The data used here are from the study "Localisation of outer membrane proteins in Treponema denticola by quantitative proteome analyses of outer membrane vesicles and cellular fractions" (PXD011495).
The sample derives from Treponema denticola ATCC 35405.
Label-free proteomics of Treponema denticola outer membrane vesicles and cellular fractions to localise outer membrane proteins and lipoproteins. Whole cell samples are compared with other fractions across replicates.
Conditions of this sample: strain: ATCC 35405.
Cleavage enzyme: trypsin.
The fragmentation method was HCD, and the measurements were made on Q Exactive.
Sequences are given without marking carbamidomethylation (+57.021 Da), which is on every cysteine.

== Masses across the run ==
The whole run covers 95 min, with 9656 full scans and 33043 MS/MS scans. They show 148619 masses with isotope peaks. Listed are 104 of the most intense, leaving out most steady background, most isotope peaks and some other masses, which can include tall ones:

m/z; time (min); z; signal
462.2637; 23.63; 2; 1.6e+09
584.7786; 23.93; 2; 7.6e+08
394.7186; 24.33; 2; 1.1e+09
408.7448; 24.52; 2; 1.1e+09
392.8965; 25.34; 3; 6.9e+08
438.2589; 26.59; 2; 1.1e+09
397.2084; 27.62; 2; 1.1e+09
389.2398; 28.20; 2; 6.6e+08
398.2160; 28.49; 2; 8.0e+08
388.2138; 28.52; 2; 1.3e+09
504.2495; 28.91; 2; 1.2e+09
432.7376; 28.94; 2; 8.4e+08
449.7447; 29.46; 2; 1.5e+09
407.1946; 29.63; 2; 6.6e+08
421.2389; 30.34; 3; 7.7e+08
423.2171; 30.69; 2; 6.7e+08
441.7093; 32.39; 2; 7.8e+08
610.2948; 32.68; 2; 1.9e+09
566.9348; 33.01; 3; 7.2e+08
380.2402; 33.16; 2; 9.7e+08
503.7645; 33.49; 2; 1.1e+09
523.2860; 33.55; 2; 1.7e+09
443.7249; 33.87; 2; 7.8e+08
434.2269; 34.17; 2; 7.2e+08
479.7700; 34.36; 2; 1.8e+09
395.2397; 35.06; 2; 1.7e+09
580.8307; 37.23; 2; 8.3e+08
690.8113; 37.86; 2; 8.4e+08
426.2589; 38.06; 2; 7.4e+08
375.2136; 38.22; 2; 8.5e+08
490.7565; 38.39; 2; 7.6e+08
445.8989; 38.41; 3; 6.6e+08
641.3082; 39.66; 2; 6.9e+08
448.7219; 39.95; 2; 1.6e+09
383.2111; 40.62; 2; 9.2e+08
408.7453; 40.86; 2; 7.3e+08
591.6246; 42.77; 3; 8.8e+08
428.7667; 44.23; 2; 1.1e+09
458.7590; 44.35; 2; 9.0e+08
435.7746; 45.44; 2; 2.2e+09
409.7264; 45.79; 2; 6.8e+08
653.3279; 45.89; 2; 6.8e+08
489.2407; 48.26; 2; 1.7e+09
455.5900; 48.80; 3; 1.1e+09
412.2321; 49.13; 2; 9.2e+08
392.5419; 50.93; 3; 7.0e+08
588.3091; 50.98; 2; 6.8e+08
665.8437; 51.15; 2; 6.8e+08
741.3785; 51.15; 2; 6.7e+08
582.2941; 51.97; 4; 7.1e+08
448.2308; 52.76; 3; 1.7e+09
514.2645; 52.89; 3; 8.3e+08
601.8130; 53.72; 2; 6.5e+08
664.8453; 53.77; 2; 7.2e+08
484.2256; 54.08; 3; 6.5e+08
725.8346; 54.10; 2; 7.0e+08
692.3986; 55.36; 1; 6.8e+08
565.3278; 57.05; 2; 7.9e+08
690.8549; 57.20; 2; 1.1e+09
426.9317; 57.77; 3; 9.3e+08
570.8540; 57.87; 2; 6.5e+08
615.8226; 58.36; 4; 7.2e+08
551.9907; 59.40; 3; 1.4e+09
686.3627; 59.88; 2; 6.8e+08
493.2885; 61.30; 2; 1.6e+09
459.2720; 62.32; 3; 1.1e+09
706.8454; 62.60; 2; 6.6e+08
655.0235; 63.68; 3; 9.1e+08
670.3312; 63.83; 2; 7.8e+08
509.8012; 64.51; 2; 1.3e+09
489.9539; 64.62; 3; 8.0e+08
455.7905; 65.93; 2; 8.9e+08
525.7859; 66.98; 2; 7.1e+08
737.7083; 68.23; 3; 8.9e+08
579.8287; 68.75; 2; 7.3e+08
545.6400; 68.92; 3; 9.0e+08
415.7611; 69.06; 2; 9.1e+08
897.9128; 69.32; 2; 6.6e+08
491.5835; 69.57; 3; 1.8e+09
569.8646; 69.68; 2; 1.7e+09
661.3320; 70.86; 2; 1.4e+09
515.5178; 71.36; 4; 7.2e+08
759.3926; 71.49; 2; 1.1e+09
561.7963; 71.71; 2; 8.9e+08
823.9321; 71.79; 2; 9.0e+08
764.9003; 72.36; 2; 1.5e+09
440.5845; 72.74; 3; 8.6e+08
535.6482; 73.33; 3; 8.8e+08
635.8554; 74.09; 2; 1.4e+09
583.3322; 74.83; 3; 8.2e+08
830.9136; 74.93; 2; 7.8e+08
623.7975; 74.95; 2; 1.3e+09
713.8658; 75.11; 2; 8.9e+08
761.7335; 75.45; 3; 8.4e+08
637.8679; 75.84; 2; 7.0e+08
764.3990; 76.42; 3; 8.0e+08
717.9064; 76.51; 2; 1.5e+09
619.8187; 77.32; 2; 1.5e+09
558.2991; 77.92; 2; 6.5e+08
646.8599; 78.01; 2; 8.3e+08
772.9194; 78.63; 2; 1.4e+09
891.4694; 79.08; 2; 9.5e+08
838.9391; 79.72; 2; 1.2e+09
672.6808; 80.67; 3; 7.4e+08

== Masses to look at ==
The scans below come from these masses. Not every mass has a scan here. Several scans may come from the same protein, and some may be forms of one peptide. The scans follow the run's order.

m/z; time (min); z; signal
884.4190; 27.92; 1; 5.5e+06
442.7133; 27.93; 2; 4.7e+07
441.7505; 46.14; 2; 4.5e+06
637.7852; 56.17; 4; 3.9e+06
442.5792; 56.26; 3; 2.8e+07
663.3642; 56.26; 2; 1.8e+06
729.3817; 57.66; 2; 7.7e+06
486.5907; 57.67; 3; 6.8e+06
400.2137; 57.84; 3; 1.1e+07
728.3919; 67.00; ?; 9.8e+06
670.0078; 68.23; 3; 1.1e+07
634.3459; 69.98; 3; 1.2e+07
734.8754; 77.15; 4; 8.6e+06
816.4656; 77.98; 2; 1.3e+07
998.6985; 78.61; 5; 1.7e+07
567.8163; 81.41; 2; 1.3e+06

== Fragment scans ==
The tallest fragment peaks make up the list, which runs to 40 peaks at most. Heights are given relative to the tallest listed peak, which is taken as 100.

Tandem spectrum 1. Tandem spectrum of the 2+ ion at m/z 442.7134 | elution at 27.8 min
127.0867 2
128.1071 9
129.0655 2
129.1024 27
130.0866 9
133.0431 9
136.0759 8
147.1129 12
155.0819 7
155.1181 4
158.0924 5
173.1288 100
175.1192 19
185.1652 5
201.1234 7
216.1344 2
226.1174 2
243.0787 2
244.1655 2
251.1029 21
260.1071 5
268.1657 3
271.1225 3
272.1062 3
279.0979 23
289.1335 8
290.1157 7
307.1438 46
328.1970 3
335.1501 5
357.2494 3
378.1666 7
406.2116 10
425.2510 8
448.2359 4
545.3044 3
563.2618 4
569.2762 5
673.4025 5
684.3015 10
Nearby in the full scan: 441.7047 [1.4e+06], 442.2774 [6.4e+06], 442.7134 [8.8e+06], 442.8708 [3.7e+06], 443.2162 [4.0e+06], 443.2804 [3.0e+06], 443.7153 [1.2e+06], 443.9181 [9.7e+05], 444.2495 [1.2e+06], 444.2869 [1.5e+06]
Rank 1: TVDYVCK 99%
From: Amidohydrolase family protein (TDE_0146, Q73RE3)
Interpreted peaks:
127.0867 2 none
128.1071 9 none
129.0655 2 none
129.1024 27 y1-H2O+
130.0866 9 y1-NH3+
133.0431 9 imm(C(cam))
136.0759 8 imm(Y)
147.1129 12 y1+
155.0819 7 none
155.1181 4 none
158.0924 5 none
173.1288 100 a2+
175.1192 19 none
185.1652 5 none
201.1234 7 b2+
216.1344 2 none
226.1174 2 none
243.0787 2 none
244.1655 2 none
251.1029 21 int. DY-CO
260.1071 5 int. VC
268.1657 3 none
271.1225 3 none
272.1062 3 none
279.0979 23 int. DY
289.1335 8 y2-H2O+
290.1157 7 y2-NH3+
307.1438 46 y2+
328.1970 3 none
335.1501 5 none
357.2494 3 none
378.1666 7 int. VDY
406.2116 10 y3+
425.2510 8 none
448.2359 4 none
545.3044 3 none
563.2618 4 none
569.2762 5 y4+
673.4025 5 none
684.3015 10 y5+

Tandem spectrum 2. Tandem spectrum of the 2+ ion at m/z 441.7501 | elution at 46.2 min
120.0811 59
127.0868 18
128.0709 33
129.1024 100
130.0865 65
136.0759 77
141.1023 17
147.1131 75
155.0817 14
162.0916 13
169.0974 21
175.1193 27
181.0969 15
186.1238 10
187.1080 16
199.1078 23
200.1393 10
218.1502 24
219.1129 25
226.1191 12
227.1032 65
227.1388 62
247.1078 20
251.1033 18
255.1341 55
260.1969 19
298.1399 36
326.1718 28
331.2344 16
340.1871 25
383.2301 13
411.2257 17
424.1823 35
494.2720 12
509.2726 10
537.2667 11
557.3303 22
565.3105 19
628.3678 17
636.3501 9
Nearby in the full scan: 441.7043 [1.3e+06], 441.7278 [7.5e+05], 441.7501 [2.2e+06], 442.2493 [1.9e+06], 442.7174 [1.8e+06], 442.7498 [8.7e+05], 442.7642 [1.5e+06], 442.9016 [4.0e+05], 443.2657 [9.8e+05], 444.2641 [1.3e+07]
Rank 1: [+26.0157]-VEAPEIAK 85%
From: Oxidoreductase, NAD-binding (TDE_0408, Q73QN5)
Interpreted peaks:
120.0811 59 none
127.0868 18 none
128.0709 33 none
129.1024 100 y1-H2O+
130.0865 65 y1-NH3+
136.0759 77 none
141.1023 17 none
147.1131 75 y1+
155.0817 14 none
162.0916 13 none
169.0974 21 none
175.1193 27 none
181.0969 15 none
186.1238 10 none
187.1080 16 none
199.1078 23 none
200.1393 10 y2-H2O+
218.1502 24 y2+
219.1129 25 none
226.1191 12 none
227.1032 65 none
227.1388 62 a2+
247.1078 20 none
251.1033 18 none
255.1341 55 b2+
260.1969 19 none
298.1399 36 int. EAP
326.1718 28 b3+
331.2344 16 y3+
340.1871 25 int. PEI
383.2301 13 none
411.2257 17 int. APEI
424.1823 35 none
494.2720 12 none
509.2726 10 none
537.2667 11 none
557.3303 22 y5+
565.3105 19 none
628.3678 17 y6+
636.3501 9 none

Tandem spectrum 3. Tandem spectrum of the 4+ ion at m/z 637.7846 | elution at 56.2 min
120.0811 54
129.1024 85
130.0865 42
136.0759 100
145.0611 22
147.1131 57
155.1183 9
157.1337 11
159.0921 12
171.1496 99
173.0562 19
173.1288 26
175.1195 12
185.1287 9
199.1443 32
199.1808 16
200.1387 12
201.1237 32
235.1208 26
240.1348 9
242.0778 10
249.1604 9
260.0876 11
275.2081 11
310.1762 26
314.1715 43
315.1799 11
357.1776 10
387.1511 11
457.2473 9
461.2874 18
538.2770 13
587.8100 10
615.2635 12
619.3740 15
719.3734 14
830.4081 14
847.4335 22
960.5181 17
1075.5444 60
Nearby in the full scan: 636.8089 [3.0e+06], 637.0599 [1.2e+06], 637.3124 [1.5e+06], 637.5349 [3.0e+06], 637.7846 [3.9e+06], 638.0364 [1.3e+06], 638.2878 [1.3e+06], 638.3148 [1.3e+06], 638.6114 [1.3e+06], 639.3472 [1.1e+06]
Rank 1: DGSIYPHHSDKFDM[+15.9949]DESLFYK isolated at M+1 85%
From: Amidohydrolase family protein (TDE_0146, Q73RE3)
Interpreted peaks:
120.0811 54 imm(F)
129.1024 85 y1-H2O+
130.0865 42 y1-NH3+
136.0759 100 imm(Y)
145.0611 22 a2+
147.1131 57 y1+
155.1183 9 none
157.1337 11 none
159.0921 12 none
171.1496 99 none
173.0562 19 b2+
173.1288 26 none
175.1195 12 none
185.1287 9 none
199.1443 32 none
199.1808 16 none
200.1387 12 none
201.1237 32 none
235.1208 26 none
240.1348 9 none
242.0778 10 b3-H2O+
249.1604 9 none
260.0876 11 b3+
275.2081 11 none
310.1762 26 y2+
314.1715 43 none
315.1799 11 none
357.1776 10 none
387.1511 11 none
457.2473 9 y3+
461.2874 18 none
538.2770 13 none
587.8100 10 none
615.2635 12 none
619.3740 15 none
719.3734 14 none
830.4081 14 none
847.4335 22 none
960.5181 17 none
1075.5444 60 none

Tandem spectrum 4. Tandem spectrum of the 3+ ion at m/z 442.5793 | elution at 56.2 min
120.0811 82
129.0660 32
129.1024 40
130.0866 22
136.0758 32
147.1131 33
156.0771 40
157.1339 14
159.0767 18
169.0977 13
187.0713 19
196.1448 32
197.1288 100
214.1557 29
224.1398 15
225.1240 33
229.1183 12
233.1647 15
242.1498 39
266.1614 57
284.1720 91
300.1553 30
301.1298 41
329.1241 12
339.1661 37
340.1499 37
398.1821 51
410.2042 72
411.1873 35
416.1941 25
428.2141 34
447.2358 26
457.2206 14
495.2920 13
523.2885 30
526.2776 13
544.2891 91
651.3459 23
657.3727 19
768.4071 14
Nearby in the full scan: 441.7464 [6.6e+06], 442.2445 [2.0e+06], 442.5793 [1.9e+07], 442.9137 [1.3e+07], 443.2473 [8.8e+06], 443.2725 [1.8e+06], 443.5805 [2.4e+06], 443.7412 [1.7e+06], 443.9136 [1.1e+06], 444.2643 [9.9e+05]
Rank 1: QLDALQIPYHK 99%
From: Amidohydrolase family protein (TDE_0146, Q73RE3)
Interpreted peaks:
120.0811 82 none
129.0660 32 none
129.1024 40 y1-H2O+
130.0866 22 y1-NH3+
136.0758 32 imm(Y)
147.1131 33 y1+
156.0771 40 none
157.1339 14 none
159.0767 18 int. DA-CO
169.0977 13 none
187.0713 19 int. DA
196.1448 32 none
197.1288 100 none
214.1557 29 a2+
224.1398 15 b2-H2O+
225.1240 33 b2-NH3+
229.1183 12 int. LD
233.1647 15 none
242.1498 39 b2+
266.1614 57 y2-H2O+
284.1720 91 y2+
300.1553 30 int. LDA
301.1298 41 int. YH
329.1241 12 none
339.1661 37 b3-H2O+
340.1499 37 b3-NH3+
398.1821 51 int. PYH
410.2042 72 b4-H2O+
411.1873 35 b4-NH3+
416.1941 25 none
428.2141 34 b4+
447.2358 26 y3+
457.2206 14 none
495.2920 13 none
523.2885 30 b5-H2O+
526.2776 13 y4-H2O+
544.2891 91 y4+
651.3459 23 b6-H2O+
657.3727 19 y5+
768.4071 14 y6-NH3+

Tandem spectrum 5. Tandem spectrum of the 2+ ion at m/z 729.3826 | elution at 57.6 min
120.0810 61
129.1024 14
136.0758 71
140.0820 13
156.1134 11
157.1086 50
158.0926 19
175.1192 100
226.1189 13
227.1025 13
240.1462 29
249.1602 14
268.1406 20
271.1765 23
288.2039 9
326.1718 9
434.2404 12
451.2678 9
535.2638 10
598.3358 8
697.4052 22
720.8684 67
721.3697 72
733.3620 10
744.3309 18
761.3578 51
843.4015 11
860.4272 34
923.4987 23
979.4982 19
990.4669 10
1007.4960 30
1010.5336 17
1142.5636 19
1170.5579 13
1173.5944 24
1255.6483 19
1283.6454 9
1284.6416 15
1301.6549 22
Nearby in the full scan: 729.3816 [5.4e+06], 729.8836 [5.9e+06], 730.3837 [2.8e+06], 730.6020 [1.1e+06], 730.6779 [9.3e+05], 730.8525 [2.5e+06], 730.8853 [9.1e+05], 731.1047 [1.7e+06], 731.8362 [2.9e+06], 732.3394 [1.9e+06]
Rank 1: RQYSPEVFYLR 99%
From: Oxidoreductase, NAD-binding (TDE_0408, Q73QN5)
Interpreted peaks:
120.0810 61 imm(F)
129.1024 14 none
136.0758 71 imm(Y)
140.0820 13 none
156.1134 11 none
157.1086 50 y1-H2O+
158.0926 19 y1-NH3+
175.1192 100 y1+
226.1189 13 none
227.1025 13 int. PE
240.1462 29 none
249.1602 14 none
268.1406 20 b2-NH3+
271.1765 23 y2-NH3+
288.2039 9 y2+
326.1718 9 int. PEV
434.2404 12 y3-NH3+
451.2678 9 y3+
535.2638 10 b4+
598.3358 8 y4+
697.4052 22 y5+
720.8684 67 p-NH3++
721.3697 72 p-NH3++ 13C
733.3620 10 a6+
744.3309 18 b6-NH3+
761.3578 51 b6+
843.4015 11 b7-NH3+
860.4272 34 b7+
923.4987 23 y7+
979.4982 19 a8+
990.4669 10 b8-NH3+
1007.4960 30 b8+
1010.5336 17 y8+
1142.5636 19 a9+
1170.5579 13 b9+
1173.5944 24 y9+
1255.6483 19 a10+
1283.6454 9 b10+
1284.6416 15 none
1301.6549 22 y10+

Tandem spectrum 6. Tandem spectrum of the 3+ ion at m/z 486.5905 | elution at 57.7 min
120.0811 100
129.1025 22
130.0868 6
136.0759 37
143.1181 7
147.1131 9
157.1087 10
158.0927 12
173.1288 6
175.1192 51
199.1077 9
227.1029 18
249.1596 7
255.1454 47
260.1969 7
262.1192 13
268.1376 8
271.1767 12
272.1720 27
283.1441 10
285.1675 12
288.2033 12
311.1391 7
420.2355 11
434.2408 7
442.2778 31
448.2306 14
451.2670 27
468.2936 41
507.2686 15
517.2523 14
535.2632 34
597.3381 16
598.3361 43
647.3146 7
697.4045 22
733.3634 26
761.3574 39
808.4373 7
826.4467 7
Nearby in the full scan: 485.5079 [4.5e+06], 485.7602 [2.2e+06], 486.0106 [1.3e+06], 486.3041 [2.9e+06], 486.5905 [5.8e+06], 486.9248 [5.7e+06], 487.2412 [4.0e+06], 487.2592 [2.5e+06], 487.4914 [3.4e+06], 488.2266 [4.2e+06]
Same neutral mass as scan 5, at another charge and at about the same time. The peaks in common include that scan's b4+, b6+, y1+, y2+, y3+, y4+ and y5+.
Rank 1: RQYSPEVFYLR 99%
From: Oxidoreductase, NAD-binding (TDE_0408, Q73QN5)
Interpreted peaks:
120.0811 100 imm(F)
129.1025 22 none
130.0868 6 none
136.0759 37 imm(Y)
143.1181 7 none
147.1131 9 none
157.1087 10 y1-H2O+
158.0927 12 y1-NH3+
173.1288 6 none
175.1192 51 y1+
199.1077 9 int. PE-CO
227.1029 18 int. PE
249.1596 7 none
255.1454 47 none
260.1969 7 none
262.1192 13 none
268.1376 8 b4++
271.1767 12 y2-NH3+
272.1720 27 none
283.1441 10 int. FY-CO
285.1675 12 b2+
288.2033 12 y2+
311.1391 7 int. FY
420.2355 11 a3+
434.2408 7 y3-NH3+
442.2778 31 none
448.2306 14 b3+
451.2670 27 y3+
468.2936 41 none
507.2686 15 a4+
517.2523 14 b4-H2O+
535.2632 34 b4+
597.3381 16 none
598.3361 43 y4+
647.3146 7 none
697.4045 22 y5+
733.3634 26 a6+
761.3574 39 b6+
808.4373 7 y6-H2O+
826.4467 7 y6+

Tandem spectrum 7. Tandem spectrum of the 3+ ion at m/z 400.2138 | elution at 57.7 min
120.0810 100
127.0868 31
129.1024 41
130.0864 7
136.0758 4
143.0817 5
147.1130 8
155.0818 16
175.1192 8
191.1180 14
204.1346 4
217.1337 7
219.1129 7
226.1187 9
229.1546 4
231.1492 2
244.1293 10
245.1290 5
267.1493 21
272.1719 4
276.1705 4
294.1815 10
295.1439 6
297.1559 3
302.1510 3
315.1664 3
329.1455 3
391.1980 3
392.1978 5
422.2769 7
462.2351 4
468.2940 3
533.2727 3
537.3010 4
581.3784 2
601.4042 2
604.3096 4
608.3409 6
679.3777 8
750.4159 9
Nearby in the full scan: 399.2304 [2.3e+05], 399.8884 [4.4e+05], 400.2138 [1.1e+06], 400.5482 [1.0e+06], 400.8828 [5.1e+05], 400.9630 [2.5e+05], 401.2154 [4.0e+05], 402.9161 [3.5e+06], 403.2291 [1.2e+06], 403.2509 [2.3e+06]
Rank 1: GPFFAAADKFK 99%
From: Amidohydrolase family protein (TDE_0146, Q73RE3)
Interpreted peaks:
120.0810 100 imm(F)
127.0868 31 a2+
129.1024 41 y1-H2O+
130.0864 7 y1-NH3+
136.0758 4 none
143.0817 5 int. AA
147.1130 8 y1+
155.0818 16 b2+
175.1192 8 none
191.1180 14 int. FA-CO
204.1346 4 none
217.1337 7 int. PF-CO
219.1129 7 int. FA
226.1187 9 none
229.1546 4 none
231.1492 2 none
244.1293 10 int. DK
245.1290 5 int. PF
267.1493 21 int. FF-CO
272.1719 4 none
276.1705 4 y2-H2O+
294.1815 10 y2+
295.1439 6 int. FF
297.1559 3 none
302.1510 3 b3+
315.1664 3 int. ADK
329.1455 3 int. AAAD
391.1980 3 int. DKF
392.1978 5 int. PFF
422.2769 7 y3+
462.2351 4 int. ADKF
468.2940 3 none
533.2727 3 none
537.3010 4 y4+
581.3784 2 none
601.4042 2 none
604.3096 4 none
608.3409 6 y5+
679.3777 8 y6+
750.4159 9 y7+

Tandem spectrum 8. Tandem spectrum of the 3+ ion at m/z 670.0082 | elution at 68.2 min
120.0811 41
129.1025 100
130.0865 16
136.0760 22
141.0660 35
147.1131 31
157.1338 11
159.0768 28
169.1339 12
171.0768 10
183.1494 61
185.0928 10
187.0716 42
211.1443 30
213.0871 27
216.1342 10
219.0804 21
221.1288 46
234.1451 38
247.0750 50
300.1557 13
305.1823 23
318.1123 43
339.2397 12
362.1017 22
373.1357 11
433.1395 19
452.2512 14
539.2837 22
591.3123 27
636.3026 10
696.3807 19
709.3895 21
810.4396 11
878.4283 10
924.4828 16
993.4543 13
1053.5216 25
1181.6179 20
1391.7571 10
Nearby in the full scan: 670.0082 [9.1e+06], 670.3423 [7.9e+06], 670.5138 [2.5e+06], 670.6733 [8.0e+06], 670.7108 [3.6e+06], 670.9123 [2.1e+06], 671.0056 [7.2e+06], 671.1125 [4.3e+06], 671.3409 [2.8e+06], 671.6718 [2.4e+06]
Rank 1: ADMDALPIKENTGLSFASK 99%
From: Amidohydrolase family protein (TDE_0146, Q73RE3)
Interpreted peaks:
120.0811 41 imm(F)
129.1025 100 y1-H2O+
130.0865 16 y1-NH3+
136.0760 22 none
141.0660 35 none
147.1131 31 y1+
157.1338 11 none
159.0768 28 a2+
169.1339 12 none
171.0768 10 none
183.1494 61 int. LP-CO
185.0928 10 none
187.0716 42 b2+
211.1443 30 int. LP
213.0871 27 none
216.1342 10 y2-H2O+
219.0804 21 int. DM-CO
221.1288 46 none
234.1451 38 y2+
247.0750 50 int. DM
300.1557 13 int. DAL
305.1823 23 y3+
318.1123 43 b3+
339.2397 12 int. PIK
362.1017 22 int. DMD
373.1357 11 none
433.1395 19 b4+
452.2512 14 y4+
539.2837 22 y5+
591.3123 27 y11++
636.3026 10 none
696.3807 19 y13++
709.3895 21 y7+
810.4396 11 y8+
878.4283 10 none
924.4828 16 y9+
993.4543 13 none
1053.5216 25 y10+
1181.6179 20 y11+
1391.7571 10 y13+

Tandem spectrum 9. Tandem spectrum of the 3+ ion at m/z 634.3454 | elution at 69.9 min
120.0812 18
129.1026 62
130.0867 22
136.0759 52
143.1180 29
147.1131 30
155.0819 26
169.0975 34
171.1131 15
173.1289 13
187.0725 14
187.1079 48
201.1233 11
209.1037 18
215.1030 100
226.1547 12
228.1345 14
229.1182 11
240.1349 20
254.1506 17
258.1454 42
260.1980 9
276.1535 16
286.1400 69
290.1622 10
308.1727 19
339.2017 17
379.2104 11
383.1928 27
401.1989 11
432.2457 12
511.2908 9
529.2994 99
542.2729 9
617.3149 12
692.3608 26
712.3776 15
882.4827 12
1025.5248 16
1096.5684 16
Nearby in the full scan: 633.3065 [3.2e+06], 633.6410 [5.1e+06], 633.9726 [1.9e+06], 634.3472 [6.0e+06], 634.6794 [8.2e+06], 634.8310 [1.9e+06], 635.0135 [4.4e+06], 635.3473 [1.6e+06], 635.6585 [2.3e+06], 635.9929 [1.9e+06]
Rank 1: VDAVIGLHAGYIYPGVEK 99%
From: Amidohydrolase family protein (TDE_0146, Q73RE3)
Interpreted peaks:
120.0812 18 none
129.1026 62 y1-H2O+
130.0867 22 y1-NH3+
136.0759 52 imm(Y)
143.1180 29 int. AV-CO
147.1131 30 y1+
155.0819 26 int. PG
169.0975 34 none
171.1131 15 int. AV
173.1289 13 none
187.0725 14 int. DA
187.1079 48 a2+
201.1233 11 int. VE-CO
209.1037 18 int. HA
215.1030 100 b2+
226.1547 12 none
228.1345 14 none
229.1182 11 int. VE
240.1349 20 none
254.1506 17 int. PGV
258.1454 42 a3+
260.1980 9 none
276.1535 16 y2+
286.1400 69 b3+
290.1622 10 none
308.1727 19 int. GLH
339.2017 17 none
379.2104 11 int. GLHA
383.1928 27 int. PGVE
401.1989 11 none
432.2457 12 y4+
511.2908 9 y5-H2O+
529.2994 99 y5+
542.2729 9 none
617.3149 12 y11++
692.3608 26 y6+
712.3776 15 none
882.4827 12 none
1025.5248 16 y9+
1096.5684 16 b11+

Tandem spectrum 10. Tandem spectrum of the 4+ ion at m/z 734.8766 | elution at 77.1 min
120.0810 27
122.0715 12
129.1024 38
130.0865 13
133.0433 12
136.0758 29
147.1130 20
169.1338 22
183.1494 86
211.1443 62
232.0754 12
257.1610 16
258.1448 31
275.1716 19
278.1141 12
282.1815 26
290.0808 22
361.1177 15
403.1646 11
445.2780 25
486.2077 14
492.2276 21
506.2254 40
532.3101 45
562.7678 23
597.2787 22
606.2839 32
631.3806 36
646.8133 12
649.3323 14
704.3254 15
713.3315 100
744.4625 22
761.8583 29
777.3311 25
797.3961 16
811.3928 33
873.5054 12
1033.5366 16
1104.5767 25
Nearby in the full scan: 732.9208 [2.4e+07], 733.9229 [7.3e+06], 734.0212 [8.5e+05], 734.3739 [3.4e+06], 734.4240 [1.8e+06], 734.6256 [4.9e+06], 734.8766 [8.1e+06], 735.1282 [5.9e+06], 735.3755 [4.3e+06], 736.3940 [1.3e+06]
Rank 1: GYGAHGAYPHLSVDPVPIACEIVSGLQK isolated at M+1 99%
From: Amidohydrolase family protein (TDE_0146, Q73RE3)
Interpreted peaks:
120.0810 27 none
122.0715 12 none
129.1024 38 y1-H2O+
130.0865 13 y1-NH3+
133.0433 12 imm(C(cam))
136.0758 29 imm(Y)
147.1130 20 y1+
169.1338 22 none
183.1494 86 int. PI-CO
211.1443 62 int. PI
232.0754 12 int. AC
257.1610 16 y2-H2O+
258.1448 31 y2-NH3+
275.1716 19 y2+
278.1141 12 b3+
282.1815 26 int. PIA
290.0808 22 int. CE
361.1177 15 int. ACE
403.1646 11 int. CEI
445.2780 25 y4+
486.2077 14 b5+
492.2276 21 none
506.2254 40 b10++
532.3101 45 y5+
562.7678 23 b11++
597.2787 22 b12-H2O++
606.2839 32 b12++
631.3806 36 y6+
646.8133 12 b13-H2O++
649.3323 14 int. PHLSVD
704.3254 15 b14-H2O++
713.3315 100 b14++
744.4625 22 y7+
761.8583 29 b15++
777.3311 25 b8+
797.3961 16 none
811.3928 33 b16++
873.5054 12 y8+
1033.5366 16 y9+
1104.5767 25 y10+

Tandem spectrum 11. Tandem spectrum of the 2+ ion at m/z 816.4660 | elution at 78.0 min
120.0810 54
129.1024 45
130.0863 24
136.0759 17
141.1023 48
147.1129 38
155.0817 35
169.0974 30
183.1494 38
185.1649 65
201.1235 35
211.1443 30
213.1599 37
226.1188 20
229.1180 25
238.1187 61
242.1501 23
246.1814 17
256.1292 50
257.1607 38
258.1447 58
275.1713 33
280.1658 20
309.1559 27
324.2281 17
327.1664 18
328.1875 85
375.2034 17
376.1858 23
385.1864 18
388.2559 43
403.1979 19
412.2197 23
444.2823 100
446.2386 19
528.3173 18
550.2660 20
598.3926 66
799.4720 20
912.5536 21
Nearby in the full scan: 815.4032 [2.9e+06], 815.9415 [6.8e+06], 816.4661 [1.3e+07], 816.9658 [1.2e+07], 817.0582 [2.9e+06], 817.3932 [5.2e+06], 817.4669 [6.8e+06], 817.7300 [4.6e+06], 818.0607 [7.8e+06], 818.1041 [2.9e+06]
Rank 1: APGTFFVLSNPIIQK 99%
From: Amidohydrolase family protein (TDE_0146, Q73RE3)
Interpreted peaks:
120.0810 54 imm(F)
129.1024 45 y1-H2O+
130.0863 24 y1-NH3+
136.0759 17 none
141.1023 48 a2+
147.1129 38 y1+
155.0817 35 none
169.0974 30 b2+
183.1494 38 none
185.1649 65 none
201.1235 35 none
211.1443 30 none
213.1599 37 none
226.1188 20 b3+
229.1180 25 none
238.1187 61 int. PGT-H2O
242.1501 23 none
246.1814 17 none
256.1292 50 int. PGT
257.1607 38 y2-H2O+
258.1447 58 y2-NH3+
275.1713 33 y2+
280.1658 20 none
309.1559 27 b4-H2O+
324.2281 17 int. PII
327.1664 18 b4+
328.1875 85 none
375.2034 17 none
376.1858 23 none
385.1864 18 none
388.2559 43 y3+
403.1979 19 int. PGTF
412.2197 23 int. LSNP
444.2823 100 none
446.2386 19 none
528.3173 18 none
550.2660 20 int. PGTFF
598.3926 66 y5+
799.4720 20 y7+
912.5536 21 y8+

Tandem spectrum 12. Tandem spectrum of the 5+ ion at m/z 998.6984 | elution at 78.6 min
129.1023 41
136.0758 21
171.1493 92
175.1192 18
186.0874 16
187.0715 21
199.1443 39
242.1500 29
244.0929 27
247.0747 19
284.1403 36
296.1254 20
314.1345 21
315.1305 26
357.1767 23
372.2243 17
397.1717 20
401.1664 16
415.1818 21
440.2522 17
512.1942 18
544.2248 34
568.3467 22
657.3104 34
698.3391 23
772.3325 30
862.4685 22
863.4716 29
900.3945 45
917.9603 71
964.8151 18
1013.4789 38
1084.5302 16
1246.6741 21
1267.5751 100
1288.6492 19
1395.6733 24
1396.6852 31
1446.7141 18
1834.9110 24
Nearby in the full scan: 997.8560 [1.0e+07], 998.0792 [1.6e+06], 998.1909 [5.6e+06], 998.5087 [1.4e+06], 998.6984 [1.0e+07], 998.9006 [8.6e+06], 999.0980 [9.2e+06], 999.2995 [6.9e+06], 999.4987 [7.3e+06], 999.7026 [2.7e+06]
Rank 1: no confident match

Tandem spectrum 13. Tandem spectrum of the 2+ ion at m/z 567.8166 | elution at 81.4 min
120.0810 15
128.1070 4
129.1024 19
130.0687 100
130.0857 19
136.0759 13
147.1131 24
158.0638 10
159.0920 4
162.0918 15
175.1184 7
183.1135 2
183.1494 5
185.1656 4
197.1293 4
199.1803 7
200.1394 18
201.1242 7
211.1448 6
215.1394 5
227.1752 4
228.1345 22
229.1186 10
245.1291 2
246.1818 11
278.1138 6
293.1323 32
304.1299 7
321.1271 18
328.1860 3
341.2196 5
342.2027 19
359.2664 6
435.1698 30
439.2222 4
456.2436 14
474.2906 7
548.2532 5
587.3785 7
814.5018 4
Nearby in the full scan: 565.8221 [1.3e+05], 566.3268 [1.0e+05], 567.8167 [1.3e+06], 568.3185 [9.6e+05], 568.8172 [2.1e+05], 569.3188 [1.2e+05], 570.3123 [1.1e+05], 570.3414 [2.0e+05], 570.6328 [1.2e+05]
Rank 1: [+26.0157]-MYNIIDLVK 90%
From: Amidohydrolase family protein (TDE_0146, Q73RE3)
Interpreted peaks:
120.0810 15 none
128.1070 4 none
129.1024 19 y1-H2O+
130.0687 100 a1+
130.0857 19 y1-NH3+
136.0759 13 imm(Y)
147.1131 24 y1+
158.0638 10 b1+
159.0920 4 none
162.0918 15 none
175.1184 7 none
183.1135 2 none
183.1494 5 none
185.1656 4 none
197.1293 4 none
199.1803 7 int. II-CO
200.1394 18 int. NI-CO
201.1242 7 int. ID-CO
211.1448 6 none
215.1394 5 none
227.1752 4 int. II
228.1345 22 int. NI
229.1186 10 int. ID
245.1291 2 none
246.1818 11 y2+
278.1138 6 int. YN
293.1323 32 a2+
304.1299 7 none
321.1271 18 b2+
328.1860 3 int. DLV
341.2196 5 int. NII
342.2027 19 int. IID
359.2664 6 y3+
435.1698 30 b3+
439.2222 4 none
456.2436 14 int. NIID
474.2906 7 y4+
548.2532 5 b4+
587.3785 7 y5+
814.5018 4 y7+

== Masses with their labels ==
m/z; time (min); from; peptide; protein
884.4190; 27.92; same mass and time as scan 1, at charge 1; TVDYVCK; Amidohydrolase family protein (Q73RE3)
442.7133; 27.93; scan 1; TVDYVCK; Amidohydrolase family protein (Q73RE3)
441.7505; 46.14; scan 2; [+26.0157]-VEAPEIAK; Oxidoreductase, NAD-binding (Q73QN5)
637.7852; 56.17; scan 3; DGSIYPHHSDKFDM[+15.9949]DESLFYK isolated at M+1; Amidohydrolase family protein (Q73RE3)
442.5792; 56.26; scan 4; QLDALQIPYHK; Amidohydrolase family protein (Q73RE3)
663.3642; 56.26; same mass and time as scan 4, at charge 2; QLDALQIPYHK; Amidohydrolase family protein (Q73RE3)
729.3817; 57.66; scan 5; RQYSPEVFYLR; Oxidoreductase, NAD-binding (Q73QN5)
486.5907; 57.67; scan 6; RQYSPEVFYLR; Oxidoreductase, NAD-binding (Q73QN5)
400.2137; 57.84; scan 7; GPFFAAADKFK; Amidohydrolase family protein (Q73RE3)
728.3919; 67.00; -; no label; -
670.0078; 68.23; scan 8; ADMDALPIKENTGLSFASK; Amidohydrolase family protein (Q73RE3)
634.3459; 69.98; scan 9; VDAVIGLHAGYIYPGVEK; Amidohydrolase family protein (Q73RE3)
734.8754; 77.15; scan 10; GYGAHGAYPHLSVDPVPIACEIVSGLQK isolated at M+1; Amidohydrolase family protein (Q73RE3)
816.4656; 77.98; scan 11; APGTFFVLSNPIIQK; Amidohydrolase family protein (Q73RE3)
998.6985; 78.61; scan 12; no label; -
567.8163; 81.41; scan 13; [+26.0157]-MYNIIDLVK; Amidohydrolase family protein (Q73RE3)

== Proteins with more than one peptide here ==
- Scans 1, 3, 4, 7, 8, 9, 10, 11 and 13: 9 peptides of Amidohydrolase family protein (TDE_0146, Q73RE3). These scans cover residues 1-9, 35-52, 76-94, 157-174, 182-192, 197-224 and 346-381 of its 400 residues.
- Scans 2, 5 and 6: 2 peptides of Oxidoreductase, NAD-binding (TDE_0408, Q73QN5). These scans cover residues 8-26 of its 278 residues.